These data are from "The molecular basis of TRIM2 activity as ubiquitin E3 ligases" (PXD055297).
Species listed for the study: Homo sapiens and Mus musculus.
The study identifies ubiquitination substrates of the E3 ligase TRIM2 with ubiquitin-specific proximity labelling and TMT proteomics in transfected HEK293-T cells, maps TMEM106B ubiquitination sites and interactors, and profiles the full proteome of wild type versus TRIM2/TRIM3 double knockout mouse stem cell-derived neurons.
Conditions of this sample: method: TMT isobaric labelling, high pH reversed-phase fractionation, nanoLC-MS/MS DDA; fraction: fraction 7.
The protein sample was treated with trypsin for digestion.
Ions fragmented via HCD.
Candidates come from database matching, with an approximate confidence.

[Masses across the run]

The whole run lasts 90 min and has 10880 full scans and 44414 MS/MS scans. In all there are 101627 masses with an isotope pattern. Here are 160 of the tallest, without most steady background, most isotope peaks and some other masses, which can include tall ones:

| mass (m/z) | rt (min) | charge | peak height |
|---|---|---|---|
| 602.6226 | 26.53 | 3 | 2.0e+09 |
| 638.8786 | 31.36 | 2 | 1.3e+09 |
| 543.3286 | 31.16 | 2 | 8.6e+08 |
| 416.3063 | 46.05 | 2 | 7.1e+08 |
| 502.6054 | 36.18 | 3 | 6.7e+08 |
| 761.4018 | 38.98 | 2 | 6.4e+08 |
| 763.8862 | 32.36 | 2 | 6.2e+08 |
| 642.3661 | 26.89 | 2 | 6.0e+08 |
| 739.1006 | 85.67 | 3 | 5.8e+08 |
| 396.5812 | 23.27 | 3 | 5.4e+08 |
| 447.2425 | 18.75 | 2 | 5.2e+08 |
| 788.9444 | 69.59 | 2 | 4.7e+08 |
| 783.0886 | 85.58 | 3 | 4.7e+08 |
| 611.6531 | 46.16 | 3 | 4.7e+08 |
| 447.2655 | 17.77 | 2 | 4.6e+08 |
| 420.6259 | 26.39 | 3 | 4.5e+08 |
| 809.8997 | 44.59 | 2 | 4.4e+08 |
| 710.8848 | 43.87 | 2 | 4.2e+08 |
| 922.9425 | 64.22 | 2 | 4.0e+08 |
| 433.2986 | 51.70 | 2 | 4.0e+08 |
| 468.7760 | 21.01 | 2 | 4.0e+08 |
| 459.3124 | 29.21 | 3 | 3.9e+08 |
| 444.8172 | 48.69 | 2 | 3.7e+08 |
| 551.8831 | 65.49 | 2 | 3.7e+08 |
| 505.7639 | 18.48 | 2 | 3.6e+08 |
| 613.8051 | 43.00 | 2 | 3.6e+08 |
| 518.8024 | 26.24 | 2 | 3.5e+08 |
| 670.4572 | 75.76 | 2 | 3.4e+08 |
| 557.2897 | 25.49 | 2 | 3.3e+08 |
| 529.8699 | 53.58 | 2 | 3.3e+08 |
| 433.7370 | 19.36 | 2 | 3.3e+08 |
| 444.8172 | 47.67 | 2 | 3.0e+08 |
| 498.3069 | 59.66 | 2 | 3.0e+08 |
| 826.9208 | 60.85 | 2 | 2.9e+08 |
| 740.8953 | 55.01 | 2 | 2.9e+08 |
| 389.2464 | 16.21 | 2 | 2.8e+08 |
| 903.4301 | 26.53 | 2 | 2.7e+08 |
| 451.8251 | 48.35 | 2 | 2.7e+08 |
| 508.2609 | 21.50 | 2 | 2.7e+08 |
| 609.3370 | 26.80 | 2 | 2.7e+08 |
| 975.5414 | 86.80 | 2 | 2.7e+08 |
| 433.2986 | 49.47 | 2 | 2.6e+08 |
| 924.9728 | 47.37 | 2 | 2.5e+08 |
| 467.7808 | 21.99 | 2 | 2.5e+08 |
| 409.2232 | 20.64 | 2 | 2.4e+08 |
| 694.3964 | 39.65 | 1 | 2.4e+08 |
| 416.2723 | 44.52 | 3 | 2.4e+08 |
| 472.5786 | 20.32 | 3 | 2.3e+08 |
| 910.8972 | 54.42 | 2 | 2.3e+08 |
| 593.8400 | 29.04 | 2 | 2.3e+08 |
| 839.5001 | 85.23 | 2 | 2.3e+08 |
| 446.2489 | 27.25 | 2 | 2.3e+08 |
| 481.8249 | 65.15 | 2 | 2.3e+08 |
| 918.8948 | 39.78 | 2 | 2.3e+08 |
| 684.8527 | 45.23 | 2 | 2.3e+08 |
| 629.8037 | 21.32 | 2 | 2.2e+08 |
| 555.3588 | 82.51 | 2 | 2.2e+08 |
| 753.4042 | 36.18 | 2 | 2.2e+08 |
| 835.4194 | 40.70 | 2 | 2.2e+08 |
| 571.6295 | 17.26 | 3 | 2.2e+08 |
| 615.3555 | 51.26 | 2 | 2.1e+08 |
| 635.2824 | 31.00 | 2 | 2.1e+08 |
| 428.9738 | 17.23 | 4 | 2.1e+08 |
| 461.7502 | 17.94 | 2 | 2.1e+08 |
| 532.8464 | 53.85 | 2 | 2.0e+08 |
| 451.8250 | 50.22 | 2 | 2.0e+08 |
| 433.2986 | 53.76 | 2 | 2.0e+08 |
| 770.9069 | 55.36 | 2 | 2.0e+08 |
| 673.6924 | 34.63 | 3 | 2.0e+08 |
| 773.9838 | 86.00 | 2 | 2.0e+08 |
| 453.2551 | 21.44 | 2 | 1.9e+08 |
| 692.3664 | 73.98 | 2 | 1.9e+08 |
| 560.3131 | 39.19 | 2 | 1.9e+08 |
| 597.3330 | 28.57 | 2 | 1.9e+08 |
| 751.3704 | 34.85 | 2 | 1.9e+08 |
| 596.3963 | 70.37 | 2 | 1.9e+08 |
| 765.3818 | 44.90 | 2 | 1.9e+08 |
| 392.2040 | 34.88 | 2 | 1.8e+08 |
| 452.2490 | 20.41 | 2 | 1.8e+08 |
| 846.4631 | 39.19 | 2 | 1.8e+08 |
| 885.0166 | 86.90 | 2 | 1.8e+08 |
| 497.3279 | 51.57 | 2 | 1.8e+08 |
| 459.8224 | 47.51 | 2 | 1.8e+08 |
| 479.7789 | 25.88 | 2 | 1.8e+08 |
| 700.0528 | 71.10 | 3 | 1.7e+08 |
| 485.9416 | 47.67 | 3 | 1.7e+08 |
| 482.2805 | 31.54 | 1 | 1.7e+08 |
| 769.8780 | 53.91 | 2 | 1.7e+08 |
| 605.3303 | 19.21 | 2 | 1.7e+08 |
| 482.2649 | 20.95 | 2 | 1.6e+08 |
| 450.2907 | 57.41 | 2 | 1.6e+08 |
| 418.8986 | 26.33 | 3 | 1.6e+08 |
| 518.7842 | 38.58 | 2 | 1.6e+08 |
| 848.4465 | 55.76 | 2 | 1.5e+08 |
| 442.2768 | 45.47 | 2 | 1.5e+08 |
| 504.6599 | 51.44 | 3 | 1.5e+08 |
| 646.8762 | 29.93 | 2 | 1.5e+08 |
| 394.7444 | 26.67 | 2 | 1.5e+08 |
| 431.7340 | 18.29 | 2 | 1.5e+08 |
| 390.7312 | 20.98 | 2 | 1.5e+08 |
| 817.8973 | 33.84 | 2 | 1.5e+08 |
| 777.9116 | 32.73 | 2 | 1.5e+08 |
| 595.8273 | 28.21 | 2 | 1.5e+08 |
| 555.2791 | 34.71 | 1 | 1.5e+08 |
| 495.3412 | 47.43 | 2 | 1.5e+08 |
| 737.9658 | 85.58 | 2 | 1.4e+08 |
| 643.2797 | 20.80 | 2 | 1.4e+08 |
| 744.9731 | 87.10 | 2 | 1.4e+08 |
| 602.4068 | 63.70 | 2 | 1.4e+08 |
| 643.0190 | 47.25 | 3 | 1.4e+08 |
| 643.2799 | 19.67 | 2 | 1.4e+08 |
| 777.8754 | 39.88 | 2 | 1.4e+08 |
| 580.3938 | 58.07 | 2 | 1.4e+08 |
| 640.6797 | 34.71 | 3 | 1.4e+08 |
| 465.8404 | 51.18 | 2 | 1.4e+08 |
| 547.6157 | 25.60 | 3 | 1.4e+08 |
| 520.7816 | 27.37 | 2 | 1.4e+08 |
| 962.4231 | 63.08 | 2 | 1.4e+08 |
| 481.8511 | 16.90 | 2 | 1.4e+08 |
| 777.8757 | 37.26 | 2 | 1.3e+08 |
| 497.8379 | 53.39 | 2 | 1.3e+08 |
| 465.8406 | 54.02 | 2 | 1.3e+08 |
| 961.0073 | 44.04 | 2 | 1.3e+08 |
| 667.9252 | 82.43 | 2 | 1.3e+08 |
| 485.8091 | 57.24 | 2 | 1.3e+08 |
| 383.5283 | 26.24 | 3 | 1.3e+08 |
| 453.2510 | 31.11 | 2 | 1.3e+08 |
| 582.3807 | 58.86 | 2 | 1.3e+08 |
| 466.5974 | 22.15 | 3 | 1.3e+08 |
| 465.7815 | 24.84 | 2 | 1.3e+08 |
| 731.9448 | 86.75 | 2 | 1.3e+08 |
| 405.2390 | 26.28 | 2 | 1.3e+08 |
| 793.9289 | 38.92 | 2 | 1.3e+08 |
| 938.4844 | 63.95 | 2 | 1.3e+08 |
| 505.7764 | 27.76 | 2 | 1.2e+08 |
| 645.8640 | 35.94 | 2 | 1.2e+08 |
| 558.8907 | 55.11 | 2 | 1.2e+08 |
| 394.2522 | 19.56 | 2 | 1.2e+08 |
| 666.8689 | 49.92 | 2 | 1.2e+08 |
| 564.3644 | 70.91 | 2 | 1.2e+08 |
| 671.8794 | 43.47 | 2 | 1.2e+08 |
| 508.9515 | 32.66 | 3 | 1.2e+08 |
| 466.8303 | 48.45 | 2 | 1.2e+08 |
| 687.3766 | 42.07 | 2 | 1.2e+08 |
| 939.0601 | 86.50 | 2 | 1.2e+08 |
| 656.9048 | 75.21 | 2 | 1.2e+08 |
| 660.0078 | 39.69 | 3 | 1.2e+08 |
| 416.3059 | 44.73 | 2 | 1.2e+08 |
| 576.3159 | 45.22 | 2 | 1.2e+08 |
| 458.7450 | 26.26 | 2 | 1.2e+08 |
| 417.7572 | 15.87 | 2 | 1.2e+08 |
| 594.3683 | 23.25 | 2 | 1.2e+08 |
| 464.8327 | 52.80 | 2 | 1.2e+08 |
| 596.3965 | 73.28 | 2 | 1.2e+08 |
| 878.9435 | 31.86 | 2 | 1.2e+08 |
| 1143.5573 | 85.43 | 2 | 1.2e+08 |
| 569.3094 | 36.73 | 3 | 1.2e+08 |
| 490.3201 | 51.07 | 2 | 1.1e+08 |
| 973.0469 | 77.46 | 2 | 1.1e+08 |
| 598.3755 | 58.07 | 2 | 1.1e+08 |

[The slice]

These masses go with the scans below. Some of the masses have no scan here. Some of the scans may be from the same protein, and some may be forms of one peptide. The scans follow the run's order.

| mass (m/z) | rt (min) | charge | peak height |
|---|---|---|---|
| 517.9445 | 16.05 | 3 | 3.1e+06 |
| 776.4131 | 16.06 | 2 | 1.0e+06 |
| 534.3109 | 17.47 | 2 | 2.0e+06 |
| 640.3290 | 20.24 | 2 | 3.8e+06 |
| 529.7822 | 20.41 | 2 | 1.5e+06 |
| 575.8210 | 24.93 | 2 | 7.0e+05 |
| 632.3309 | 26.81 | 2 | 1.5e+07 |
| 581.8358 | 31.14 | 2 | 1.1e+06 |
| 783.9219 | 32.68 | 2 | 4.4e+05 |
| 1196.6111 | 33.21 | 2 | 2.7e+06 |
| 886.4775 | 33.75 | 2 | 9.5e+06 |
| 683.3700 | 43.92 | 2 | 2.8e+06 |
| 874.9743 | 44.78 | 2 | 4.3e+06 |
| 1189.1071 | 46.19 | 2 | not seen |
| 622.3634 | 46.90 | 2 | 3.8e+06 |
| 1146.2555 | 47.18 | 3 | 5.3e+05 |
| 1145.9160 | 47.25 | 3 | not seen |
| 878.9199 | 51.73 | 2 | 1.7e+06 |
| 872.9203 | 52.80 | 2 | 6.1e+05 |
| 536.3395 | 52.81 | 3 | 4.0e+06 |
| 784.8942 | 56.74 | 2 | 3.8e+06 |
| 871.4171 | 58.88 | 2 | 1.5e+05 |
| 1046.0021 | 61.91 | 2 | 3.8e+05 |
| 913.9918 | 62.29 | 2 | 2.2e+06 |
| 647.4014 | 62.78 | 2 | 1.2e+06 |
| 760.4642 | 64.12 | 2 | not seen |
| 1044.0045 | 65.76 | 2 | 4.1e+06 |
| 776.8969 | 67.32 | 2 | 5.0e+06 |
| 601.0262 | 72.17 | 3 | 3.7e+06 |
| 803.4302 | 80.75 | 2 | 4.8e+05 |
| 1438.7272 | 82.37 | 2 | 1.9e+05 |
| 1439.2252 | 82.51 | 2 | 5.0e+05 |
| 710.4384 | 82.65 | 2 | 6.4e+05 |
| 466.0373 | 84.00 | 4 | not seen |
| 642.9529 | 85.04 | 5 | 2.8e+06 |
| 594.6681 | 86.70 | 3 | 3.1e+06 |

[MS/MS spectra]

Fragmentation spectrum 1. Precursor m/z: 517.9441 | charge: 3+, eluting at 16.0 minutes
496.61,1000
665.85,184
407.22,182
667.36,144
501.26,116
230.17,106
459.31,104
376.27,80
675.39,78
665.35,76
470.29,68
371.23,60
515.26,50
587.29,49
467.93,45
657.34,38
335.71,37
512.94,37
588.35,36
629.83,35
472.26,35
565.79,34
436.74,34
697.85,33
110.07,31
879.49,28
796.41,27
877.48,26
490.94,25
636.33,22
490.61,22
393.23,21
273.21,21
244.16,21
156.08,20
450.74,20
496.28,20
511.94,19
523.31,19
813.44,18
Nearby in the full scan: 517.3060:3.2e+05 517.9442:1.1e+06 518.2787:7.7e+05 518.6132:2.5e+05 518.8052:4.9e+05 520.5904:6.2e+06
Matched peaks: precursor-CH4SO+++ 496.61 | b5++ 407.22 | intact tag 230.17 | y2-CH4SO+ 459.31 | y1+ 376.27 | y4-CH4SO+ 675.39 | b2-NH3+ 470.29 | b7++ 515.26 | y3-CH4SO+ 588.35 | b5-NH3+ 796.41 | b2++ 244.16 | b6++ 450.74 | precursor-H2O+++ 511.94 | y2+ 523.31 | b5+ 813.44
Peptide call: (+229.16)-TRPNDSEM(+15.99)K(+229.16) (99%)
From: Myb-binding protein 1A (Mybbp1a, Q7TPV4)

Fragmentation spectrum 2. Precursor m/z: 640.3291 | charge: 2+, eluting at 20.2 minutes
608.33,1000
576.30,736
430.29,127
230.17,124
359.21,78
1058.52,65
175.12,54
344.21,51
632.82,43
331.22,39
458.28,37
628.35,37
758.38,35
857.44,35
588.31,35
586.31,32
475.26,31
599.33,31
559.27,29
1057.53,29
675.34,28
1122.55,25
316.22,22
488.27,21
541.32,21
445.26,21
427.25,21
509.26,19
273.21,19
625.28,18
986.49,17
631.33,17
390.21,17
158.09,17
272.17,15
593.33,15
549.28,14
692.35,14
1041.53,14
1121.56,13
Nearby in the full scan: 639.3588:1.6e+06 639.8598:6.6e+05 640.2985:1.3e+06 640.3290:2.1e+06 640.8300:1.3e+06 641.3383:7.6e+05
Matched peaks: precursor-CH4SO++ 608.33 | a2+ 430.29 | intact tag 230.17 | b1+ 359.21 | y1+ 175.12 | a1+ 331.22 | b2+ 458.28 | b4-CH4SO+ 628.35 | y8-CH4SO+ 758.38 | y9-CH4SO+ 857.44 | y6+ 588.31 | y7+ 675.34 | b3-CH4SO+ 541.32 | y4+ 390.21 | y1-NH3+ 158.09 | b4+ 692.35
Peptide call: (+229.16)-EVM(+15.99)SPTGSAR (99%)
From: RNA-binding protein Musashi homolog 1 (Msi1, Q61474)

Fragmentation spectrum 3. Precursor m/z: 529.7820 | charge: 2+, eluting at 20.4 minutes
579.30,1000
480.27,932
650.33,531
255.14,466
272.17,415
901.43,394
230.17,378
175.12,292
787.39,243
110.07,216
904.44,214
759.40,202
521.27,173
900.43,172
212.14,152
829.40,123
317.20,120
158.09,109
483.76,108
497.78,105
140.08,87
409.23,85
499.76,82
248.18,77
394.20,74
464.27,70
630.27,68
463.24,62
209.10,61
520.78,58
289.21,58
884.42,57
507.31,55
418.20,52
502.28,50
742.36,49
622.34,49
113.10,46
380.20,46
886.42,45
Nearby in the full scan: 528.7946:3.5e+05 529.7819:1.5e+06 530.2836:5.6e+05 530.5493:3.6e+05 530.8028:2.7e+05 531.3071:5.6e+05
Matched peaks: b3+ 579.30 | y4+ 480.27 | b4+ 650.33 | y2-NH3+ 255.14 | y2+ 272.17 | intact tag 230.17 | y1+ 175.12 | b5+ 787.39 | Imm-H 110.07 | a5+ 759.40 | precursor-NH3++ 521.27 | b1+ 317.20 | y1-NH3+ 158.09 | y3+ 409.23 | b5++ 394.20 | b2+ 464.27 | y4-NH3+ 463.24 | int. AH 209.10 | precursor-H2O++ 520.78 | a1+ 289.21 | y6+ 742.36 | a4+ 622.34
Peptide call: (+229.16)-SFDAHPR (99%)
From: C-Jun-amino-terminal kinase-interacting protein 4 (Spag9, Q58A65) (or a close relative)

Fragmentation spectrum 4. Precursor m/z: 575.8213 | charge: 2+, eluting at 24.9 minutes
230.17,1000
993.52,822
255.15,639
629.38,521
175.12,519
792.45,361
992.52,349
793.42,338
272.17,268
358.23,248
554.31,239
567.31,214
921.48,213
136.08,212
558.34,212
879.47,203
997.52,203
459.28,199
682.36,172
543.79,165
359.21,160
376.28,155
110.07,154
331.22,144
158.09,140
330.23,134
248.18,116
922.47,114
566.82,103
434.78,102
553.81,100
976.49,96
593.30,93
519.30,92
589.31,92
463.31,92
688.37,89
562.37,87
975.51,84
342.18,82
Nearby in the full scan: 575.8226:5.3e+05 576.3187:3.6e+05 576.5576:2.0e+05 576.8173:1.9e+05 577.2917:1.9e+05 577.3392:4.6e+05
Matched peaks: intact tag 230.17 | y2-NH3+ 255.15 | b4+ 629.38 | y1+ 175.12 | b5+ 792.45 | y7+ 793.42 | y2+ 272.17 | b1+ 358.23 | precursor-NH3++ 567.31 | Imm-Y 136.08 | b3+ 558.34 | b6+ 879.47 | b2+ 459.28 | y1-NH3+ 158.09 | a1+ 330.23 | precursor-H2O++ 566.82 | y5+ 593.30 | y3-NH3+ 342.18
Peptide call: (+229.16)-QTVAYSPR (99%)
From: Transcription factor RFX4 (Rfx4, Q7TNK1)

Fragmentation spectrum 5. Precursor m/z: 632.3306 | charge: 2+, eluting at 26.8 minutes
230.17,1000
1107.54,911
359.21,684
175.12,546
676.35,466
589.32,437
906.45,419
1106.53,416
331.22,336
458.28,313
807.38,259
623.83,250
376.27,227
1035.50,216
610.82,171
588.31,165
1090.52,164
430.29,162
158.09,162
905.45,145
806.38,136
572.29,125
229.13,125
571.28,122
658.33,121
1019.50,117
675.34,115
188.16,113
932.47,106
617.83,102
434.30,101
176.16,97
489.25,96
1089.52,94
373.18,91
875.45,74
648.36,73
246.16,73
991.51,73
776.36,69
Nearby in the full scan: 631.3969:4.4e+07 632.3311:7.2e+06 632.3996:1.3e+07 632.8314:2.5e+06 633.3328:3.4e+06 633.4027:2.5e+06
Against scan 2, this peptide measures about 16.00 Da lighter. The peaks in common include scan 2's b1+, b2+, y1+, y6+ and y7+. Shifted by that mass: scan 2's b4+ to 676.35.
Matched peaks: intact tag 230.17 | b1+ 359.21 | y1+ 175.12 | b4+ 676.35 | b3+ 589.32 | a1+ 331.22 | b2+ 458.28 | y6+ 588.31 | a2+ 430.29 | y1-NH3+ 158.09 | y9+ 905.45 | y8+ 806.38 | y2-NH3+ 229.13 | y6-NH3+ 571.28 | y7+ 675.34 | y4-NH3+ 373.18 | a4+ 648.36 | y2+ 246.16
Peptide call: (+229.16)-EVMSPTGSAR (99%)
From: RNA-binding protein Musashi homolog 1 (Msi1, Q61474)

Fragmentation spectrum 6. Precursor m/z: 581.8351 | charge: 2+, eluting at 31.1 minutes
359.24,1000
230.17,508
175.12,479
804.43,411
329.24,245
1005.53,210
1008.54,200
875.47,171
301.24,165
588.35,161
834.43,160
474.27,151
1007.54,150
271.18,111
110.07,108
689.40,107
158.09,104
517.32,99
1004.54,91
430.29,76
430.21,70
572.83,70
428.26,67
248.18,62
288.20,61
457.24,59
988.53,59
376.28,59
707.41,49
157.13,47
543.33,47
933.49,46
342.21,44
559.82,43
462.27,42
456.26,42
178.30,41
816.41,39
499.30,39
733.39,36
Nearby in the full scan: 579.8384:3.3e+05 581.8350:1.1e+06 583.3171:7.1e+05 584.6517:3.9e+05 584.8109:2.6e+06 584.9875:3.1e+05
Matched peaks: y3+ 359.24 | intact tag 230.17 | y1+ 175.12 | b6+ 804.43 | b7+ 875.47 | y2-NH3+ 271.18 | y1-NH3+ 158.09 | b3+ 517.32 | b2+ 430.29 | precursor-H2O++ 572.83 | y2+ 288.20 | y3-NH3+ 342.21 | b3-H2O+ 499.30 | b5+ 733.39
Peptide call: (+229.16)-SLSESAALR (80%); other (20%)
From: Regulator of G-protein signaling 12 (Rgs12, Q8CGE9), if the peptide is right

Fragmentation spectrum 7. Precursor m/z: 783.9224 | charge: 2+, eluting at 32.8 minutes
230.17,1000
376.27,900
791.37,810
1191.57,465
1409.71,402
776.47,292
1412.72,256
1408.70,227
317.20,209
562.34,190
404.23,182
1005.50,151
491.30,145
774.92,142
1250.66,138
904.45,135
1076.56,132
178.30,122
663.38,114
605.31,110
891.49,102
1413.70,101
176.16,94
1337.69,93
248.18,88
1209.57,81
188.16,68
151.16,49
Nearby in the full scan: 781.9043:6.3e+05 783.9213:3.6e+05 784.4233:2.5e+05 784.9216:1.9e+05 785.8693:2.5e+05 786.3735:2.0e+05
Matched peaks: intact tag 230.17 | y1+ 376.27 | b7+ 791.37 | b11+ 1191.57 | y5+ 776.47 | b1+ 317.20 | y3+ 562.34 | b2+ 404.23 | b9+ 1005.50 | y2+ 491.30 | precursor-H2O++ 774.92 | y11+ 1250.66 | b8+ 904.45 | y9+ 1076.56 | y4+ 663.38 | b5+ 605.31 | y6+ 891.49
Peptide call: (+229.16)-SSSGGADLTADK(+229.16) (99%)
From: C-Jun-amino-terminal kinase-interacting protein 4 (Spag9, Q58A65)

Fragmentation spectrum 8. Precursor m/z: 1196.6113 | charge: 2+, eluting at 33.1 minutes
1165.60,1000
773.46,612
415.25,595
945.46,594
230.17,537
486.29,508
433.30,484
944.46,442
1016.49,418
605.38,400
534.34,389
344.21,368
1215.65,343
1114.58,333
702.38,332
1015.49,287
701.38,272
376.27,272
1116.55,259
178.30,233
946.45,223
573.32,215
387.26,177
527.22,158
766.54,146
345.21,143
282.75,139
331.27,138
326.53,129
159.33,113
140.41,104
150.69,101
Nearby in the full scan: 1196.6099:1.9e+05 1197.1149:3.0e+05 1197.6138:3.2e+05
Matched peaks: y6+ 773.46 | b2+ 415.25 | y17-NH3++ 945.46 | intact tag 230.17 | b3+ 486.29 | y2+ 433.30 | b7+ 944.46 | y19-NH3++ 1016.49 | y4+ 605.38 | y3+ 534.34 | b1+ 344.21 | b9+ 1114.58 | b8+ 1015.49 | b5+ 701.38 | y1+ 376.27 | b4+ 573.32 | a2+ 387.26
Peptide call: (+229.16)-NAASQQDAVTEGAM(+15.99)PAATGK(+229.16) (99%)
From: Myb-binding protein 1A (Mybbp1a, Q7TPV4)

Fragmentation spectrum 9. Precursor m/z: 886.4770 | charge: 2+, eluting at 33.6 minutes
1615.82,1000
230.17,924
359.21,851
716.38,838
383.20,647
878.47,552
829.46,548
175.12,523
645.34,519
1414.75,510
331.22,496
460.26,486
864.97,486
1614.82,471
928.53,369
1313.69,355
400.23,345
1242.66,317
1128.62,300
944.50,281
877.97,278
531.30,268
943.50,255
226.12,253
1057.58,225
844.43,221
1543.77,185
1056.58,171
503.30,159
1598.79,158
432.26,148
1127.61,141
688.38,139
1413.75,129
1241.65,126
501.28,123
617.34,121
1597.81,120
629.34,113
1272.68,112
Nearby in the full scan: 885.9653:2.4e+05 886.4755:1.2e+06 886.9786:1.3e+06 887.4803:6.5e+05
Matched peaks: intact tag 230.17 | b1+ 359.21 | b5+ 716.38 | y3-NH3+ 383.20 | b6+ 829.46 | y1+ 175.12 | b4+ 645.34 | a1+ 331.22 | b2+ 460.26 | b7+ 928.53 | y3+ 400.23 | y8+ M+1 944.50 | precursor-NH3++ 877.97 | b3+ 531.30 | y8+ 943.50 | int. PQ 226.12 | y9+ M+1 1057.58 | y7+ 844.43 | y9+ 1056.58 | a3+ 503.30 | a2+ 432.26 | y10+ 1127.61 | a5+ 688.38 | y13+ 1413.75 | y11+ 1241.65 | y4+ 501.28 | a4+ 617.34 | y5+ 629.34
Peptide call: (+229.16)-ETANAIVSQQTPQR (99%)
From: Replication factor C subunit 3 (Rfc3, Q8R323)

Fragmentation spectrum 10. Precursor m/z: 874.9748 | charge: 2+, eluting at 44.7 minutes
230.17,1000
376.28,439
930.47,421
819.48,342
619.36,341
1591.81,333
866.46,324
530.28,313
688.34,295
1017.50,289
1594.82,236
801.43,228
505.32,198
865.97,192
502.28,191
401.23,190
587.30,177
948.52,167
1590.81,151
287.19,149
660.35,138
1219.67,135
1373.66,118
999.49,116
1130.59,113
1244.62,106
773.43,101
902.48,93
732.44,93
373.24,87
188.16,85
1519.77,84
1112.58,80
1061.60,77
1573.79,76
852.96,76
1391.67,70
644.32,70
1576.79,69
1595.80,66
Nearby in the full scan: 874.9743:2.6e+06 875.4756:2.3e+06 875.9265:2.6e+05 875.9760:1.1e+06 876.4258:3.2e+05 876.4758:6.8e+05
Matched peaks: intact tag 230.17 | y1+ 376.28 | b7+ 930.47 | y5+ 819.48 | y3+ 619.36 | precursor-NH3++ 866.46 | b3+ 530.28 | b5+ 688.34 | b8+ 1017.50 | b6+ 801.43 | y2+ 505.32 | precursor-H2O++ 865.97 | a3+ 502.28 | b2+ 401.23 | b4+ 587.30 | y6+ 948.52 | b1+ 287.19 | a5+ 660.35 | y9+ 1219.67 | b11+ 1373.66 | b8-H2O+ 999.49 | b9+ 1130.59 | b10+ 1244.62 | a6+ 773.43 | a7+ 902.48 | y4+ 732.44 | a2+ 373.24 | b9-H2O+ 1112.58 | y7+ 1061.60
Peptide call: (+229.16)-GNEGTLESINEK(+229.16) (99%)
From: DNA/RNA-binding protein KIN17 (Kin, Q8K339)

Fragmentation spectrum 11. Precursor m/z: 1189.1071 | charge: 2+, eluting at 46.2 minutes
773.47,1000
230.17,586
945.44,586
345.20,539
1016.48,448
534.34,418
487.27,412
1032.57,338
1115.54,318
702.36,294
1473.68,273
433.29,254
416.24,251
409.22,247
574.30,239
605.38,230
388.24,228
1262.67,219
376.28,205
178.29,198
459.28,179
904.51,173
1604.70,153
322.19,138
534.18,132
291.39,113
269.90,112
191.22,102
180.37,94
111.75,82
Relative to scan 8, this peptide measures about 15.01 Da lighter. Recurring here: scan 8's y1+, y2+, y3+, y4+ and y6+.
Matched peaks: y6+ 773.47 | intact tag 230.17 | b7+ 945.44 | b1+ 345.20 | b8+ 1016.48 | y3+ 534.34 | b3+ 487.27 | y9+ 1032.57 | b9+ 1115.54 | b5+ 702.36 | b13+ 1473.68 | y2+ 433.29 | b2+ 416.24 | b4+ 574.30 | y4+ 605.38 | a2+ 388.24 | y11+ 1262.67 | y1+ 376.28 | a3+ 459.28 | y7+ 904.51
Peptide call: (+229.16)-N(+0.98)AASQQDAVTEGAMPAATGK(+229.16) (99%)
From: Myb-binding protein 1A (Mybbp1a, Q7TPV4)

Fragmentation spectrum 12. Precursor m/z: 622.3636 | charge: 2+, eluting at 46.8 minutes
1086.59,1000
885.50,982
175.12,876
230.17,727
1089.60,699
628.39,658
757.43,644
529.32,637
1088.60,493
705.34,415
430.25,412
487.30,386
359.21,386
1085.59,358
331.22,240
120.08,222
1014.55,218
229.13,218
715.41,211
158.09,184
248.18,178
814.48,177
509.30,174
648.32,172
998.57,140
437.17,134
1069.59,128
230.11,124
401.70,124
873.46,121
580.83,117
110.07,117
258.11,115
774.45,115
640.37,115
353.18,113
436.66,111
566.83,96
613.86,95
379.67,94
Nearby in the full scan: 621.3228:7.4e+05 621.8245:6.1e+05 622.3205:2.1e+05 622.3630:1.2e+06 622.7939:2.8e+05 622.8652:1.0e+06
Matched peaks: y1+ 175.12 | intact tag 230.17 | b4+ 628.39 | b5+ 757.43 | b3+ 529.32 | b2+ 430.25 | y4+ 487.30 | b1+ 359.21 | a1+ 331.22 | y2-NH3+ 229.13 | y6+ 715.41 | y1-NH3+ 158.09 | y7+ 814.48 | b7+ 998.57 | int. EQ-CO 230.11 | int. EQ 258.11 | precursor-NH3++ 613.86
Peptide call: (+229.16)-EAVVEQIAR (99%)
From: Myb-binding protein 1A (Mybbp1a, Q7TPV4)

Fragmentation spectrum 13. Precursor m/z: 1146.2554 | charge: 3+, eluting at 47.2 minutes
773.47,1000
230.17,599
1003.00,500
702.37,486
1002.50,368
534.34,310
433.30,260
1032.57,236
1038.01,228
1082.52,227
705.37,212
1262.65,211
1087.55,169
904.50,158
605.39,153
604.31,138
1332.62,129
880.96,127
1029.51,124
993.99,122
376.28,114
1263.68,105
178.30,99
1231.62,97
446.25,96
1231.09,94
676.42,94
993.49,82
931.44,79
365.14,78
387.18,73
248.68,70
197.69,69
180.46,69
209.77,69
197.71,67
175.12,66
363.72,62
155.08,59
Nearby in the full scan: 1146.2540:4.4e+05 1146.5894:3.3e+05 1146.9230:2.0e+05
Matched peaks: y6+ 773.47 | intact tag 230.17 | b15++ M+1 1003.00 | b9++ 702.37 | b15++ 1002.50 | y3+ 534.34 | y2+ 433.30 | y9+ 1032.57 | b16++ 1038.01 | b5+ 705.37 | y11+ 1262.65 | b17++ 1087.55 | y7+ 904.50 | y4+ 605.39 | b4+ 604.31 | b13++ 880.96 | b16-NH3++ 1029.51 | b15-NH3++ 993.99 | y1+ 376.28 | b2+ 446.25 | b20++ 1231.09 | y5+ 676.42 | b15-H2O++ 993.49 | b7+ 931.44 | int. DAVT 387.18
Peptide call: (+229.16)-SEGTTPEK(+229.16)N(+0.98)AASQQDAVTEGAMPAATGK(+229.16) via the M+1 peak (90%)
From: Myb-binding protein 1A (Mybbp1a, Q7TPV4)

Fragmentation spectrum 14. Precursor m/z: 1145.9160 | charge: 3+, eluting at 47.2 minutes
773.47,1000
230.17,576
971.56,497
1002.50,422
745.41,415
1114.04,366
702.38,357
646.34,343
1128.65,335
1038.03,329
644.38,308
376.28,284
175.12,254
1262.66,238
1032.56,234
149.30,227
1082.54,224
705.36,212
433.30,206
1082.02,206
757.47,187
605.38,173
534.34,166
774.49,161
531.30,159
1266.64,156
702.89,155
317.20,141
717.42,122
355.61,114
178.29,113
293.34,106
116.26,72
Compared with scan 11, this peptide measures about 1058.53 Da heavier. Shared peaks include that scan's y1+, y2+, y3+, y4+, y6+, y9+ and y11+.
Matched peaks: y6+ 773.47 | intact tag 230.17 | b15++ 1002.50 | b9++ 702.38 | b16++ 1038.03 | y1+ 376.28 | y11+ 1262.66 | y9+ 1032.56 | b5+ 705.36 | y2+ 433.30 | y4+ 605.38 | y3+ 534.34 | b21++ 1266.64 | b1+ 317.20
Peptide call: (+229.16)-SEGTTPEK(+229.16)N(+0.98)AASQQDAVTEGAMPAATGK(+229.16) (85%); other (15%)
From: Myb-binding protein 1A (Mybbp1a, Q7TPV4)

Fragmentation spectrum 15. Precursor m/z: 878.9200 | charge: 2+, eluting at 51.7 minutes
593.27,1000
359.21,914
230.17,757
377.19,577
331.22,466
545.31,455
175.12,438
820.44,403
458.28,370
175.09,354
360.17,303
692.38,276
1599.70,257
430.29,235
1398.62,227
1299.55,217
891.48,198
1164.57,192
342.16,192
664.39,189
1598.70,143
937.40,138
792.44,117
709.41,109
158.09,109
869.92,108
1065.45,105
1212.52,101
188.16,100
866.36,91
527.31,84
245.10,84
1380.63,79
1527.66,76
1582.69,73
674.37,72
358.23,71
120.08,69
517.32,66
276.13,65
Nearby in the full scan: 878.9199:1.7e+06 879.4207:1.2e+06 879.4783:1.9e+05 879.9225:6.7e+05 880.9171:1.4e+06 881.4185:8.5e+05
Matched peaks: y4+ 593.27 | b1+ 359.21 | intact tag 230.17 | y2+ 377.19 | a1+ 331.22 | b3+ 545.31 | y1+ 175.12 | b5+ 820.44 | b2+ 458.28 | y2-NH3+ 360.17 | b4+ 692.38 | a2+ 430.29 | y12+ 1398.62 | y11+ 1299.55 | b6+ 891.48 | b9+ 1164.57 | a4+ 664.39 | y8+ 937.40 | a5+ 792.44 | y1-NH3+ 158.09 | precursor-H2O++ 869.92 | y9+ 1065.45 | y10+ 1212.52 | y7+ 866.36 | b3-H2O+ 527.31 | b11+ 1380.63 | b4-H2O+ 674.37 | Imm-F 120.08 | a3+ 517.32 | int. FQ 276.13
Peptide call: (+229.16)-EVSFQATGDSEW(+15.99)R (90%)
From: Complement component 1 Q subcomponent-binding protein, mitochondrial (C1qbp, O35658)

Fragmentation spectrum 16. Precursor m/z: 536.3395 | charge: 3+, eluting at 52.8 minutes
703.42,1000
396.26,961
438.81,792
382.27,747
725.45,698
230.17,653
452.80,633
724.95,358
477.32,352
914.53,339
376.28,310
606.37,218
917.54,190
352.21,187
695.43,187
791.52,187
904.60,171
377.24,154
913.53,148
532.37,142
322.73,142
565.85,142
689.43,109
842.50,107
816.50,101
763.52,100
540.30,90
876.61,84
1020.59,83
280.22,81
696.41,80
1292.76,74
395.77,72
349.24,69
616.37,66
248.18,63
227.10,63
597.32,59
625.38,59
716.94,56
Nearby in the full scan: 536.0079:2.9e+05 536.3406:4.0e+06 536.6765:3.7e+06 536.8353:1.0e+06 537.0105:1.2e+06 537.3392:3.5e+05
Matched peaks: y4+ 703.42 | b3++ 396.26 | intact tag 230.17 | b4++ 452.80 | y2+ 477.32 | y1+ 376.28 | y3+ 606.37 | y4++ 352.21 | b3+ 791.52 | b4+ 904.60 | b2++ 322.73 | b6++ 565.85 | y5+ 816.50 | a3+ 763.52 | a4+ 876.61 | y7+ 1020.59 | b7++ 616.37 | int. PE 227.10
Peptide call: (+229.16)-K(+229.16)GFLPETK(+229.16) (90%)
From: Myb-binding protein 1A (Mybbp1a, Q7TPV4)

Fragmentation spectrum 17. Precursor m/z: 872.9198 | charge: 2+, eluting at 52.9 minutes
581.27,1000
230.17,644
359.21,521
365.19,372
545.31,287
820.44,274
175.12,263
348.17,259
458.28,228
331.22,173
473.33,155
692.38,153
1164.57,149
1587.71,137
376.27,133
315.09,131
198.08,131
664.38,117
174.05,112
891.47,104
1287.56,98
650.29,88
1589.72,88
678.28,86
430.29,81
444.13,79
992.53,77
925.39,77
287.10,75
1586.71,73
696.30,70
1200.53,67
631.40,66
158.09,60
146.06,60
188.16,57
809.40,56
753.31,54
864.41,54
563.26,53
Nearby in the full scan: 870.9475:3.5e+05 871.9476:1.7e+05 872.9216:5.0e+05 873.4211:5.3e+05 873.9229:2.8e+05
Relative to scan 15, this peptide measures about 12.00 Da lighter. Recurring here: scan 15's b1+, b2+, b3+, b4+, b5+, b6+, b9+ and y1+. Moved by the same mass: scan 15's y2+ to 365.19, y4+ to 581.27, y10+ to 1200.53, y11+ to 1287.56.
Matched peaks: y4+ 581.27 | intact tag 230.17 | b1+ 359.21 | y2+ 365.19 | b3+ 545.31 | b5+ 820.44 | y1+ 175.12 | y2-NH3+ 348.17 | b2+ 458.28 | a1+ 331.22 | b4+ 692.38 | b9+ 1164.57 | a4+ 664.38 | b6+ 891.47 | y11+ 1287.56 | y5-H2O+ 678.28 | a2+ 430.29 | b7+ 992.53 | y5+ 696.30 | y10+ 1200.53 | y1-NH3+ 158.09 | y6+ 753.31 | precursor-NH3++ 864.41 | y4-H2O+ 563.26
Peptide call: (+229.16)-EVSFQATGDSEW(+3.99)R (90%)
From: Complement component 1 Q subcomponent-binding protein, mitochondrial (C1qbp, O35658)

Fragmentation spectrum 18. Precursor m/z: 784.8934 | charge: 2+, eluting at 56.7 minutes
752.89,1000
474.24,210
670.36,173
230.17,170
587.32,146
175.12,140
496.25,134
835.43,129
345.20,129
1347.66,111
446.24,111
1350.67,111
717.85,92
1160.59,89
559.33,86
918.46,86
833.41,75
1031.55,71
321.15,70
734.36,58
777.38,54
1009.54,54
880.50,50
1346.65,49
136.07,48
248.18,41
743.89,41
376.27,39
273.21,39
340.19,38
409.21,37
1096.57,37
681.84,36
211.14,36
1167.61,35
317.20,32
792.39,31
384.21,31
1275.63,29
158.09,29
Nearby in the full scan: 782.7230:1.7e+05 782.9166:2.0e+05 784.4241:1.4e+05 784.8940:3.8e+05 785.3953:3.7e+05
Matched peaks: precursor-CH4SO++ 752.89 | b2+ 474.24 | b4-CH4SO+ 670.36 | intact tag 230.17 | b3+ 587.32 | y1+ 175.12 | y4+ 496.25 | y7+ 835.43 | b1+ 345.20 | a2+ 446.24 | y10-CH4SO+ 1160.59 | a3+ 559.33 | y8-CH4SO+ 918.46 | y9-CH4SO+ 1031.55 | y2-NH3+ 321.15 | b4+ 734.36 | b7-CH4SO+ 1009.54 | b6-CH4SO+ 880.50 | Imm-Y 136.07 | int. PLE 340.19 | b8-CH4SO+ 1096.57 | b9-CH4SO+ 1167.61 | a1+ 317.20 | y1-NH3+ 158.09
Peptide call: (+229.16)-DELM(+15.99)PLESAYR (99%)
From: Cartilage-associated protein (Crtap, Q9CYD3)

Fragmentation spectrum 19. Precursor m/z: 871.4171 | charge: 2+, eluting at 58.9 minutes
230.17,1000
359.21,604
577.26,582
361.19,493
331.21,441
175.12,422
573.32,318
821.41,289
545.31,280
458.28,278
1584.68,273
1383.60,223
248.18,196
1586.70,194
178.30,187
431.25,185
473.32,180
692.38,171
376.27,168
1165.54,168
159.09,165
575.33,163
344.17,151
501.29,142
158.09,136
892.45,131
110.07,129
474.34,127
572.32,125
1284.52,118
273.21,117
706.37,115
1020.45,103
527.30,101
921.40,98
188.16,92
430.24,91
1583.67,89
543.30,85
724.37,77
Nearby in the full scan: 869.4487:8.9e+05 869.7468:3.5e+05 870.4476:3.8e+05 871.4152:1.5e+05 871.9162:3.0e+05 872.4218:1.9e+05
Compared with scan 17, the neutral mass is about 3.01 Da lighter. Recurring here: that scan's b1+, b2+, b3+, b4+ and y1+. Shifted by that mass: scan 17's y11+ to 1284.52.
Matched peaks: intact tag 230.17 | b1+ 359.21 | y4+ 577.26 | y2+ 361.19 | a1+ 331.21 | y1+ 175.12 | b5+ 821.41 | b3+ 545.31 | b2+ 458.28 | y12+ 1383.60 | b4+ 692.38 | b9+ 1165.54 | Imm-W 159.09 | y2-NH3+ 344.17 | y1-NH3+ 158.09 | b6+ 892.45 | y11+ 1284.52 | b3-H2O+ 527.30 | y8+ 921.40
Peptide call: (+229.16)-EVSFQ(+0.98)ATGDSEWR (99%)
From: Complement component 1 Q subcomponent-binding protein, mitochondrial (C1qbp, O35658)

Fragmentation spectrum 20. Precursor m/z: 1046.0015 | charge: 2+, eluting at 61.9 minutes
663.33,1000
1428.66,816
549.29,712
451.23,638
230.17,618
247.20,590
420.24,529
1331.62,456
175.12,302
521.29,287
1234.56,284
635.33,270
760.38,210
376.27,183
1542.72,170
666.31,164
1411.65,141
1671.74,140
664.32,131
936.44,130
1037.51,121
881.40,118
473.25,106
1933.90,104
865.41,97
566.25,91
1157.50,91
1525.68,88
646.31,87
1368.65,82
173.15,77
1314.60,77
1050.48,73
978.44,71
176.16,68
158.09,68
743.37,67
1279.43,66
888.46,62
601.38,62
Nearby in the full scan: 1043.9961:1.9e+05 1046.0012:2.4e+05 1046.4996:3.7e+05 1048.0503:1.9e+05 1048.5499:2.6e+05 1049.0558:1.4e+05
Matched peaks: b3+ 663.33 | y13+ 1428.66 | b2+ 549.29 | y3+ 451.23 | intact tag 230.17 | b1+ 420.24 | y12+ 1331.62 | y1+ 175.12 | a2+ 521.29 | y11+ 1234.56 | a3+ 635.33 | b4+ 760.38 | y14+ 1542.72 | y12++ 666.31 | y13-NH3+ 1411.65 | y15+ 1671.74 | y8+ 936.44 | y7+ 865.41 | y4+ 566.25 | y14-NH3+ 1525.68 | b3-NH3+ 646.31 | y12-NH3+ 1314.60 | y9+ 1050.48 | y1-NH3+ 158.09
Peptide call: (+229.16)-W(+3.99)ENPPPSNAGLEDFER (90%)
From: cAMP-dependent protein kinase catalytic subunit beta (Prkacb, P68181)

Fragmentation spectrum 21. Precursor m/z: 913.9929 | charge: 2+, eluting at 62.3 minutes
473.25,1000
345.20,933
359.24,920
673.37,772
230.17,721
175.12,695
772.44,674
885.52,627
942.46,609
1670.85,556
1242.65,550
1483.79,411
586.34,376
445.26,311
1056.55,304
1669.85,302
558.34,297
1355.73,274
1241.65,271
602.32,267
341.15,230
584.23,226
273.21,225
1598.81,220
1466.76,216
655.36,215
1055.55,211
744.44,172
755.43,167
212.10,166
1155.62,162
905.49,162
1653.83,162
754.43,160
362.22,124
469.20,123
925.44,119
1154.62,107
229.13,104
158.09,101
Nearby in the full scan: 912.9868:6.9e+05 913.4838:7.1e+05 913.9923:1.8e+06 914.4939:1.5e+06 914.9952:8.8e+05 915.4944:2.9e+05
Matched peaks: b2+ 473.25 | b1+ 345.20 | y3+ 359.24 | b4+ 673.37 | intact tag 230.17 | y1+ 175.12 | b5+ 772.44 | b6+ 885.52 | y8+ 942.46 | b3+ 586.34 | a2+ 445.26 | a3+ 558.34 | y11+ 1241.65 | y5+ 602.32 | int. PNE 341.15 | int. PNEQD 584.23 | b4-H2O+ 655.36 | y9+ 1055.55 | a5+ 744.44 | int. PN 212.10 | precursor-NH3++ 905.49 | b5-H2O+ 754.43 | int. PNEQ 469.20 | y8-NH3+ 925.44 | y10+ 1154.62 | y2-NH3+ 229.13 | y1-NH3+ 158.09
Peptide call: (+229.16)-DQISVLPNEQDLAR (99%)
From: C-Jun-amino-terminal kinase-interacting protein 4 (Spag9, Q58A65)

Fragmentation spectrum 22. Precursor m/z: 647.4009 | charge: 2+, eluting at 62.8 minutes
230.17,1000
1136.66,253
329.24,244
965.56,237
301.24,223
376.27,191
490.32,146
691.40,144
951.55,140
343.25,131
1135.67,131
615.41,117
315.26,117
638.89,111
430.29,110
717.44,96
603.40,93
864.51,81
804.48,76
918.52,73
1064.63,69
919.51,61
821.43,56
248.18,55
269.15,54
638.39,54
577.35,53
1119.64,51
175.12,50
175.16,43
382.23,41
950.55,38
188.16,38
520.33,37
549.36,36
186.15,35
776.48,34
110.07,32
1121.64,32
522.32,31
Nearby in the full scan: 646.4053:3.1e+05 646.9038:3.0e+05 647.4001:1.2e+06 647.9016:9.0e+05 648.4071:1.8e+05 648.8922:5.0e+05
Matched peaks: intact tag 230.17 | b1+ 329.24 | y6+ 965.56 | a1+ 301.24 | y1+ 376.27 | y2+ 490.32 | b4+ 691.40 | precursor-NH3++ 638.89 | b2+ 430.29 | y4+ 717.44 | y3+ 603.40 | y5+ 864.51 | b5+ 804.48 | b6+ 918.52 | precursor-H2O++ 638.39 | b3+ 577.35 | a3+ 549.36 | a5+ 776.48
Peptide call: (+229.16)-VTFNLNK(+229.16) (99%)
From: DNA/RNA-binding protein KIN17 (Kin, Q8K339)

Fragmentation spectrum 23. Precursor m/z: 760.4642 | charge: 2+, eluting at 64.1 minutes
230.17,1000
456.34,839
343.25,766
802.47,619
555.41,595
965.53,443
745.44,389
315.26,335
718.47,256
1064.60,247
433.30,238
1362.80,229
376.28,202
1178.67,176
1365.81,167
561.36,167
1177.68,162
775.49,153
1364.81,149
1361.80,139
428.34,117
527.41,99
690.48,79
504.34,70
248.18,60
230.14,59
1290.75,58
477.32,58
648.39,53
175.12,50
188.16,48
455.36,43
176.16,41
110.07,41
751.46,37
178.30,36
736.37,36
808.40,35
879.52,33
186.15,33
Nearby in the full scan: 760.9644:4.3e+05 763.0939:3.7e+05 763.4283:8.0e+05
Matched peaks: intact tag 230.17 | b2+ 456.34 | b1+ 343.25 | y7+ 802.47 | b3+ 555.41 | y8+ 965.53 | y6+ 745.44 | a1+ 315.26 | b4+ 718.47 | y9+ 1064.60 | y2+ 433.30 | y1+ 376.28 | y4+ 561.36 | y10+ 1177.68 | b5+ 775.49 | a2+ 428.34 | a3+ 527.41 | a4+ 690.48 | y3+ 504.34 | y5+ 648.39 | precursor-H2O++ 751.46
Peptide call: (+229.16)-LLVYGPSGAGK(+229.16) (99%)
From: Replication factor C subunit 3 (Rfc3, Q8R323)

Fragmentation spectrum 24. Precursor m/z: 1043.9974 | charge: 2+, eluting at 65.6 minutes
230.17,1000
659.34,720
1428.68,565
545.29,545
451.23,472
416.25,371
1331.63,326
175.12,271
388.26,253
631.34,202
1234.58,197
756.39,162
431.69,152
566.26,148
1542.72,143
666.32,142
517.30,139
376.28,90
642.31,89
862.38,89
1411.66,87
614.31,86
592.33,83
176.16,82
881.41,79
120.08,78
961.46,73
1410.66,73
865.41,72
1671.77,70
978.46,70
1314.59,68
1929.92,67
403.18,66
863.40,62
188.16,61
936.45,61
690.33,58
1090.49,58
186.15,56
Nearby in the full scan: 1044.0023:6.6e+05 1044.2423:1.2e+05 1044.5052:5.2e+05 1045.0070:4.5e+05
Against scan 20, this peptide measures about 4.01 Da lighter. The peaks in common include that scan's y4+, y7+, y8+, y11+, y12+, y12++, y13+ and y14+.
Matched peaks: intact tag 230.17 | b3+ 659.34 | y13+ 1428.68 | b2+ 545.29 | y3+ 451.23 | b1+ 416.25 | y12+ 1331.63 | y1+ 175.12 | a1+ 388.26 | a3+ 631.34 | y11+ 1234.58 | b4+ 756.39 | y4+ 566.26 | y14+ 1542.72 | y12++ 666.32 | a2+ 517.30 | b3-NH3+ 642.31 | y13-NH3+ 1411.66 | Imm-F 120.08 | y13-H2O+ 1410.66 | y7+ 865.41 | y15+ 1671.77 | y12-NH3+ 1314.59 | y8+ 936.45
Peptide call: (+229.16)-WENPPPSNAGLEDFER (90%)
From: cAMP-dependent protein kinase catalytic subunit beta (Prkacb, P68181)

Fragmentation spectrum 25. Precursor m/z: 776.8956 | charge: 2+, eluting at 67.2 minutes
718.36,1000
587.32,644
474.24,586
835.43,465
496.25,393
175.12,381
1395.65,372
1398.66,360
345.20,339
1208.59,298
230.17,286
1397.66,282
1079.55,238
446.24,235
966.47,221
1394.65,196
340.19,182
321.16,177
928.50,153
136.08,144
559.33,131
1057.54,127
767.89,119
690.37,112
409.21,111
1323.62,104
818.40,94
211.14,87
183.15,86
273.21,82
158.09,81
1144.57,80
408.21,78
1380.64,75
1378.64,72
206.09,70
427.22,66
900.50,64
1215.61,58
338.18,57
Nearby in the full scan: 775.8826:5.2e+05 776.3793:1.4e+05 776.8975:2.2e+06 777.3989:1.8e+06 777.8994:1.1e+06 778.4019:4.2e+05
Compared with scan 18, the neutral mass is about 16.00 Da lighter. Shared peaks include that scan's b1+, b2+, b3+, y1+, y4+ and y7+. Moved by the same mass: that scan's b4+ to 718.36.
Matched peaks: b4+ 718.36 | b3+ 587.32 | b2+ 474.24 | y7+ 835.43 | y4+ 496.25 | y1+ 175.12 | b1+ 345.20 | y10+ 1208.59 | intact tag 230.17 | y9+ 1079.55 | a2+ 446.24 | y8+ 966.47 | int. PLE 340.19 | y2-NH3+ 321.16 | b6+ 928.50 | Imm-Y 136.08 | a3+ 559.33 | b7+ 1057.54 | precursor-H2O++ 767.89 | a4+ 690.37 | y7-NH3+ 818.40 | int. PL 211.14 | int. PL-CO 183.15 | y1-NH3+ 158.09 | b8+ 1144.57 | int. PLES 427.22 | a6+ 900.50 | b9+ 1215.61 | y2+ 338.18
Peptide call: (+229.16)-DELMPLESAYR (99%)
From: Cartilage-associated protein (Crtap, Q9CYD3)

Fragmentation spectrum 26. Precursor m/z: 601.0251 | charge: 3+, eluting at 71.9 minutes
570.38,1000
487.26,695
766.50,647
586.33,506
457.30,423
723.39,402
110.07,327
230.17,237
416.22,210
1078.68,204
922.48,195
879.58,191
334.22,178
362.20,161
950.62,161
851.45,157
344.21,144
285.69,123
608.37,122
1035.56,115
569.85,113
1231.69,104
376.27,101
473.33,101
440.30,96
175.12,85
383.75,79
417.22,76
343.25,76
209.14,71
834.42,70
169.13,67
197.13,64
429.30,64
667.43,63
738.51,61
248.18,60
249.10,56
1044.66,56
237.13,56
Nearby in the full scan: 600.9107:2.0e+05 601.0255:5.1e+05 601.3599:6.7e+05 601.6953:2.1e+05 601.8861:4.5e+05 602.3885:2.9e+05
Matched peaks: b3+ 570.38 | y5+ 487.26 | b5+ 766.50 | y6+ 586.33 | b2+ 457.30 | y7+ 723.39 | Imm-H 110.07 | intact tag 230.17 | y4+ 416.22 | b8+ 1078.68 | y9+ 922.48 | b6+ 879.58 | y7++ 362.20 | b7+ 950.62 | y8+ 851.45 | b1+ 344.21 | b9++ 608.37 | y10+ 1035.56 | y12+ 1231.69 | y1+ 175.12 | y8-H2O++ 417.22 | int. HV-CO 209.14 | y8-NH3+ 834.42 | int. PV-CO 169.13 | int. PV 197.13 | a2+ 429.30 | b4+ 667.43 | a5+ 738.51 | int. HV 237.13
Peptide call: (+229.16)-NLLPVLAQHVAGPSR (99%)
From: Myb-binding protein 1A (Mybbp1a, Q7TPV4)

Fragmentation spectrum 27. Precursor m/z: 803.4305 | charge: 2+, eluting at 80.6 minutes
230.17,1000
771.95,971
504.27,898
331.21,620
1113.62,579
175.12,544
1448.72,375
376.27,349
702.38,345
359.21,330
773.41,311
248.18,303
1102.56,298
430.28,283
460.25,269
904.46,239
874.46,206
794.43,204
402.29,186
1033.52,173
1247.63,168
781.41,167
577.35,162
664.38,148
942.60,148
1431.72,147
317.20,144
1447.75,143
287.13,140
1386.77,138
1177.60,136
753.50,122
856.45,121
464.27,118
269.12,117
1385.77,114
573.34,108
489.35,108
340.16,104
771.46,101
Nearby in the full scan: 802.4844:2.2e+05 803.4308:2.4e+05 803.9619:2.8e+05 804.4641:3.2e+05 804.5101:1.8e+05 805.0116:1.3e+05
Matched peaks: intact tag 230.17 | y4+ 504.27 | a1+ 331.21 | y1+ 175.12 | b4+ 702.38 | b1+ 359.21 | b5+ 773.41 | b8+ 1102.56 | b2+ 460.25 | y8+ 904.46 | b6+ 874.46 | y11+ 1247.63 | b11+ 1431.72 | y2-NH3+ 287.13 | b6-H2O+ 856.45 | b3+ 573.34
Peptide call: (+229.16)-ETLEATLDSLER (99%)
From: Methyltransferase like 27 (Mettl27, Q8BGM4)

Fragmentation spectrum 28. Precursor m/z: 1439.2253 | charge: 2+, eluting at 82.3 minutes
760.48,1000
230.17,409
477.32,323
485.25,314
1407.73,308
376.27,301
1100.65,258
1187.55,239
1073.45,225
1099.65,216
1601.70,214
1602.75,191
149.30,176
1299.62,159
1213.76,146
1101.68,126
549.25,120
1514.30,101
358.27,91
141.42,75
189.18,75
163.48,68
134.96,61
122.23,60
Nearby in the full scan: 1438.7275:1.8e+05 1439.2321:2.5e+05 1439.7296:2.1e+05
Matched peaks: y5+ 760.48 | intact tag 230.17 | y2+ 477.32 | b3-CH4SO+ 485.25 | y1+ 376.27 | y8+ M+1 1100.65 | y8+ 1099.65 | b11-CH4SO+ 1299.62 | b3+ 549.25
Peptide call: (+229.16)-M(+15.99)GDEGGESELLGEDLPLEPSVTK(+229.16) via the M+1 peak (60%); other (40%)
From: C-Jun-amino-terminal kinase-interacting protein 4 (Spag9, Q58A65), if the peptide is right

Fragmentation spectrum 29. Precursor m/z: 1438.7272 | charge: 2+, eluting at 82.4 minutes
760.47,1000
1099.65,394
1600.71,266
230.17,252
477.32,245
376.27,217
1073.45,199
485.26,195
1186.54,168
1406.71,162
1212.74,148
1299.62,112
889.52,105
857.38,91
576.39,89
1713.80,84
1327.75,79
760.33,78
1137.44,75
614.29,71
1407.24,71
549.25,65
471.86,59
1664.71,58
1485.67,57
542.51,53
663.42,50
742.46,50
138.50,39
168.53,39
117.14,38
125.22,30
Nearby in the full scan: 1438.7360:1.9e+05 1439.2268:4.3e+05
Matched peaks: y5+ 760.47 | y8+ 1099.65 | b14-CH4SO+ 1600.71 | intact tag 230.17 | y2+ 477.32 | y1+ 376.27 | b9-CH4SO+ 1073.45 | b3-CH4SO+ 485.26 | b10-CH4SO+ 1186.54 | y9+ 1212.74 | b11-CH4SO+ 1299.62 | y6+ 889.52 | b7-CH4SO+ 857.38 | y3+ 576.39 | b15-CH4SO+ 1713.80 | y10+ 1327.75 | b9+ 1137.44 | b4-CH4SO+ 614.29 | b3+ 549.25 | b14+ 1664.71 | y4+ 663.42 | y5-H2O+ 742.46
Peptide call: (+229.16)-M(+15.99)GDEGGESELLGEDLPLEPSVTK(+229.16) (99%)
From: C-Jun-amino-terminal kinase-interacting protein 4 (Spag9, Q58A65)

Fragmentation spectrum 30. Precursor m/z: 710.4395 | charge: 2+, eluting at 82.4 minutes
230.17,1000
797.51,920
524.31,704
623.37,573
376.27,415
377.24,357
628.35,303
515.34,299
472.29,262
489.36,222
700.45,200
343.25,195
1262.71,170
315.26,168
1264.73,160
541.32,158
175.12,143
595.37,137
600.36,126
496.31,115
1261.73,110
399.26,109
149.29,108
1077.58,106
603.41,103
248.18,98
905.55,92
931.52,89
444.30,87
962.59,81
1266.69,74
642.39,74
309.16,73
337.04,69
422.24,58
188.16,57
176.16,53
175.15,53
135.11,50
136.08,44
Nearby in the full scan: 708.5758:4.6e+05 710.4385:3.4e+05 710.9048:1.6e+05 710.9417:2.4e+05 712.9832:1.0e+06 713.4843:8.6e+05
Matched peaks: intact tag 230.17 | y5+ 797.51 | b2+ 524.31 | b3+ 623.37 | y1+ 376.27 | b1+ 377.24 | y2+ 489.36 | y4+ 700.45 | a3+ 595.37 | a2+ 496.31 | y5++ 399.26 | y3+ 603.41 | b6+ 931.52 | int. PPN 309.16 | int. PPNI 422.24
Peptide call: (+229.16)-FFVPPNIK(+229.16) (99%)
From: E3 ubiquitin-protein ligase RNF130 (Rnf130, Q8VEM1)

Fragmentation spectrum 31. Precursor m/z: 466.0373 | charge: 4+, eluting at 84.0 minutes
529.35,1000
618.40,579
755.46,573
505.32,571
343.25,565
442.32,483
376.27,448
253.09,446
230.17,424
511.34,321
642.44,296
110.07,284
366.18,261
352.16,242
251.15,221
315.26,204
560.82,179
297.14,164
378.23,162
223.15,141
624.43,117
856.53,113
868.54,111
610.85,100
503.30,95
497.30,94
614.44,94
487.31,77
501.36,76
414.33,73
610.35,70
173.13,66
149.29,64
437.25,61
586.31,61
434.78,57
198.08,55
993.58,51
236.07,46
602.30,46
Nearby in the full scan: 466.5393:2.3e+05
Matched peaks: b3+ 529.35 | y3+ 618.40 | y4+ 755.46 | y2+ 505.32 | b1+ 343.25 | b2+ 442.32 | y1+ 376.27 | int. DH 253.09 | intact tag 230.17 | b3-H2O+ 511.34 | b4+ 642.44 | Imm-H 110.07 | int. DHL 366.18 | int. VDH 352.16 | int. HL 251.15 | a1+ 315.26 | y7++ 560.82 | y4++ 378.23 | int. HL-CO 223.15 | b4-H2O+ 624.43 | b6+ 856.53 | y5+ 868.54 | y8++ M+1 610.85 | y6++ 503.30 | b7++ 497.30 | a4+ 614.44 | y2-H2O+ 487.31 | a3+ 501.36 | a2+ 414.33 | y8++ 610.35 | y5++ 434.78
Peptide call: (+229.16)-LVSLVDHLHLEK(+229.16) (99%)
From: Myb-binding protein 1A (Mybbp1a, Q7TPV4)

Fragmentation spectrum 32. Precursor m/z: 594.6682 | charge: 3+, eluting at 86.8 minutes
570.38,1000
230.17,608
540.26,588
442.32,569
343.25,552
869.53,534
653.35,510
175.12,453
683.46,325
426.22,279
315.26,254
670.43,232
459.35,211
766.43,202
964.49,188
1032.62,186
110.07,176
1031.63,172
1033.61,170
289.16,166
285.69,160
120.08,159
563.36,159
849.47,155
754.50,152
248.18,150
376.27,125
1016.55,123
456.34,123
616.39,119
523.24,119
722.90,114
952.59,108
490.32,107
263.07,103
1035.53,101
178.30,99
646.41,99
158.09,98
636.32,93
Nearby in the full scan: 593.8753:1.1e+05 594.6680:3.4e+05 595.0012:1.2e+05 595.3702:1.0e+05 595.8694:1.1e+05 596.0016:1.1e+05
Matched peaks: b3+ 570.38 | intact tag 230.17 | y4+ 540.26 | b2+ 442.32 | b1+ 343.25 | b6+ 869.53 | y5+ 653.35 | y1+ 175.12 | b4+ 683.46 | y3+ 426.22 | a1+ 315.26 | y6+ 766.43 | Imm-H 110.07 | y2+ 289.16 | y7-CH4SO+ 849.47 | b5+ 754.50 | b7+ 1016.55 | y4-NH3+ 523.24 | int. DM(+15.99) 263.07 | y9-CH4SO+ 1035.53 | y1-NH3+ 158.09 | y5-NH3+ 636.32
Peptide call: (+229.16)-LVQLADM(+15.99)LLNHNR (99%)
From: Myb-binding protein 1A (Mybbp1a, Q7TPV4)

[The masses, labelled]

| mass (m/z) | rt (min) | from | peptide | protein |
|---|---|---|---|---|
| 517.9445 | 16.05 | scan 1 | (+229.16)-TRPNDSEM(+15.99)K(+229.16) | Mybbp1a |
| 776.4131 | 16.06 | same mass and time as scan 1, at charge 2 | (+229.16)-TRPNDSEM(+15.99)K(+229.16) | Mybbp1a |
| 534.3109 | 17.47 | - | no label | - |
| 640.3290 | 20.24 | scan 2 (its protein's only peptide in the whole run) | (+229.16)-EVM(+15.99)SPTGSAR | Msi1 (rests on one peptide) |
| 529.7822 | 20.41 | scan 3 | (+229.16)-SFDAHPR | Spag9 (or a close relative) |
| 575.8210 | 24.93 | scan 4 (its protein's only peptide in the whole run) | (+229.16)-QTVAYSPR | Rfx4 (rests on one peptide) |
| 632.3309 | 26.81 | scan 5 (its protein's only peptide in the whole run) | (+229.16)-EVMSPTGSAR | Msi1 (rests on one peptide) |
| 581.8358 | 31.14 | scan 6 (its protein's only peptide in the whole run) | (+229.16)-SLSESAALR (uncertain) | Rgs12, if the peptide is right (rests on one peptide) |
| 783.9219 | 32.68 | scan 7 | (+229.16)-SSSGGADLTADK(+229.16) | Spag9 |
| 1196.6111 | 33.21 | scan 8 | (+229.16)-NAASQQDAVTEGAM(+15.99)PAATGK(+229.16) | Mybbp1a |
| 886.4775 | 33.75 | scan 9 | (+229.16)-ETANAIVSQQTPQR | Rfc3 |
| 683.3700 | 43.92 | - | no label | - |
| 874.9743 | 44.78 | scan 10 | (+229.16)-GNEGTLESINEK(+229.16) | Kin |
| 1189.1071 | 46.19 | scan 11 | (+229.16)-N(+0.98)AASQQDAVTEGAMPAATGK(+229.16) | Mybbp1a |
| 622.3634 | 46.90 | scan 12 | (+229.16)-EAVVEQIAR | Mybbp1a |
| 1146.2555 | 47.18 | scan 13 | (+229.16)-SEGTTPEK(+229.16)N(+0.98)AASQQDAVTEGAMPAATGK(+229.16) via the M+1 peak | Mybbp1a |
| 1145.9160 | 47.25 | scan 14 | (+229.16)-SEGTTPEK(+229.16)N(+0.98)AASQQDAVTEGAMPAATGK(+229.16) | Mybbp1a |
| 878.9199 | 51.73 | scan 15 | (+229.16)-EVSFQATGDSEW(+15.99)R | C1qbp |
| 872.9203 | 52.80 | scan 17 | (+229.16)-EVSFQATGDSEW(+3.99)R | C1qbp |
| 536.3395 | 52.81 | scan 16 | (+229.16)-K(+229.16)GFLPETK(+229.16) | Mybbp1a |
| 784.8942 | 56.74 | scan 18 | (+229.16)-DELM(+15.99)PLESAYR | Crtap |
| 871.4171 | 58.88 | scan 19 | (+229.16)-EVSFQ(+0.98)ATGDSEWR | C1qbp |
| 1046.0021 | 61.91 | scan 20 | (+229.16)-W(+3.99)ENPPPSNAGLEDFER | Prkacb |
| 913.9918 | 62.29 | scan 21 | (+229.16)-DQISVLPNEQDLAR | Spag9 |
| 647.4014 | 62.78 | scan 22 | (+229.16)-VTFNLNK(+229.16) | Kin |
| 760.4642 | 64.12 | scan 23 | (+229.16)-LLVYGPSGAGK(+229.16) | Rfc3 |
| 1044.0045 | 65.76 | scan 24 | (+229.16)-WENPPPSNAGLEDFER | Prkacb |
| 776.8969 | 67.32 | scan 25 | (+229.16)-DELMPLESAYR | Crtap |
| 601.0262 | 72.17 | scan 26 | (+229.16)-NLLPVLAQHVAGPSR | Mybbp1a |
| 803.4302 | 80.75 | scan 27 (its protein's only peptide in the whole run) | (+229.16)-ETLEATLDSLER | Mettl27 (rests on one peptide) |
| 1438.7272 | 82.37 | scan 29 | (+229.16)-M(+15.99)GDEGGESELLGEDLPLEPSVTK(+229.16) | Spag9 |
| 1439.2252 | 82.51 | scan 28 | (+229.16)-M(+15.99)GDEGGESELLGEDLPLEPSVTK(+229.16) via the M+1 peak (uncertain) | Spag9, if the peptide is right |
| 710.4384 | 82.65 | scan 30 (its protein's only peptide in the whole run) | (+229.16)-FFVPPNIK(+229.16) | Rnf130 (rests on one peptide) |
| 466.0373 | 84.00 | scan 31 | (+229.16)-LVSLVDHLHLEK(+229.16) | Mybbp1a |
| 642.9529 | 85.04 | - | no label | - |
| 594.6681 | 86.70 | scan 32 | (+229.16)-LVQLADM(+15.99)LLNHNR | Mybbp1a |

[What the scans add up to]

- Scans 1, 8, 11, 12, 13, 14, 16, 26, 31 and 32: 8 peptides of Myb-binding protein 1A (Mybbp1a, Q7TPV4). These scans cover residues 61-69, 454-465, 467-475, 543-555, 1006-1020, 1173-1180 and 1187-1214 of its 1344 residues.
- Scans 3, 7, 21 and 29: 4 peptides of C-Jun-amino-terminal kinase-interacting protein 4 (Spag9, Q58A65). These scans cover residues 946-959, 1081-1087, 1241-1252 and 1283-1305 of its 1321 residues. 1 of the peptides could also come from a close relative. Scan 28 may belong here too.
- Scans 9 and 23: 2 peptides of Replication factor C subunit 3 (Rfc3, Q8R323). These scans cover residues 38-48 and 257-270 of its 356 residues.
- Scans 10 and 22: 2 peptides of DNA/RNA-binding protein KIN17 (Kin, Q8K339). These scans cover residues 203-209 and 350-361 of its 391 residues.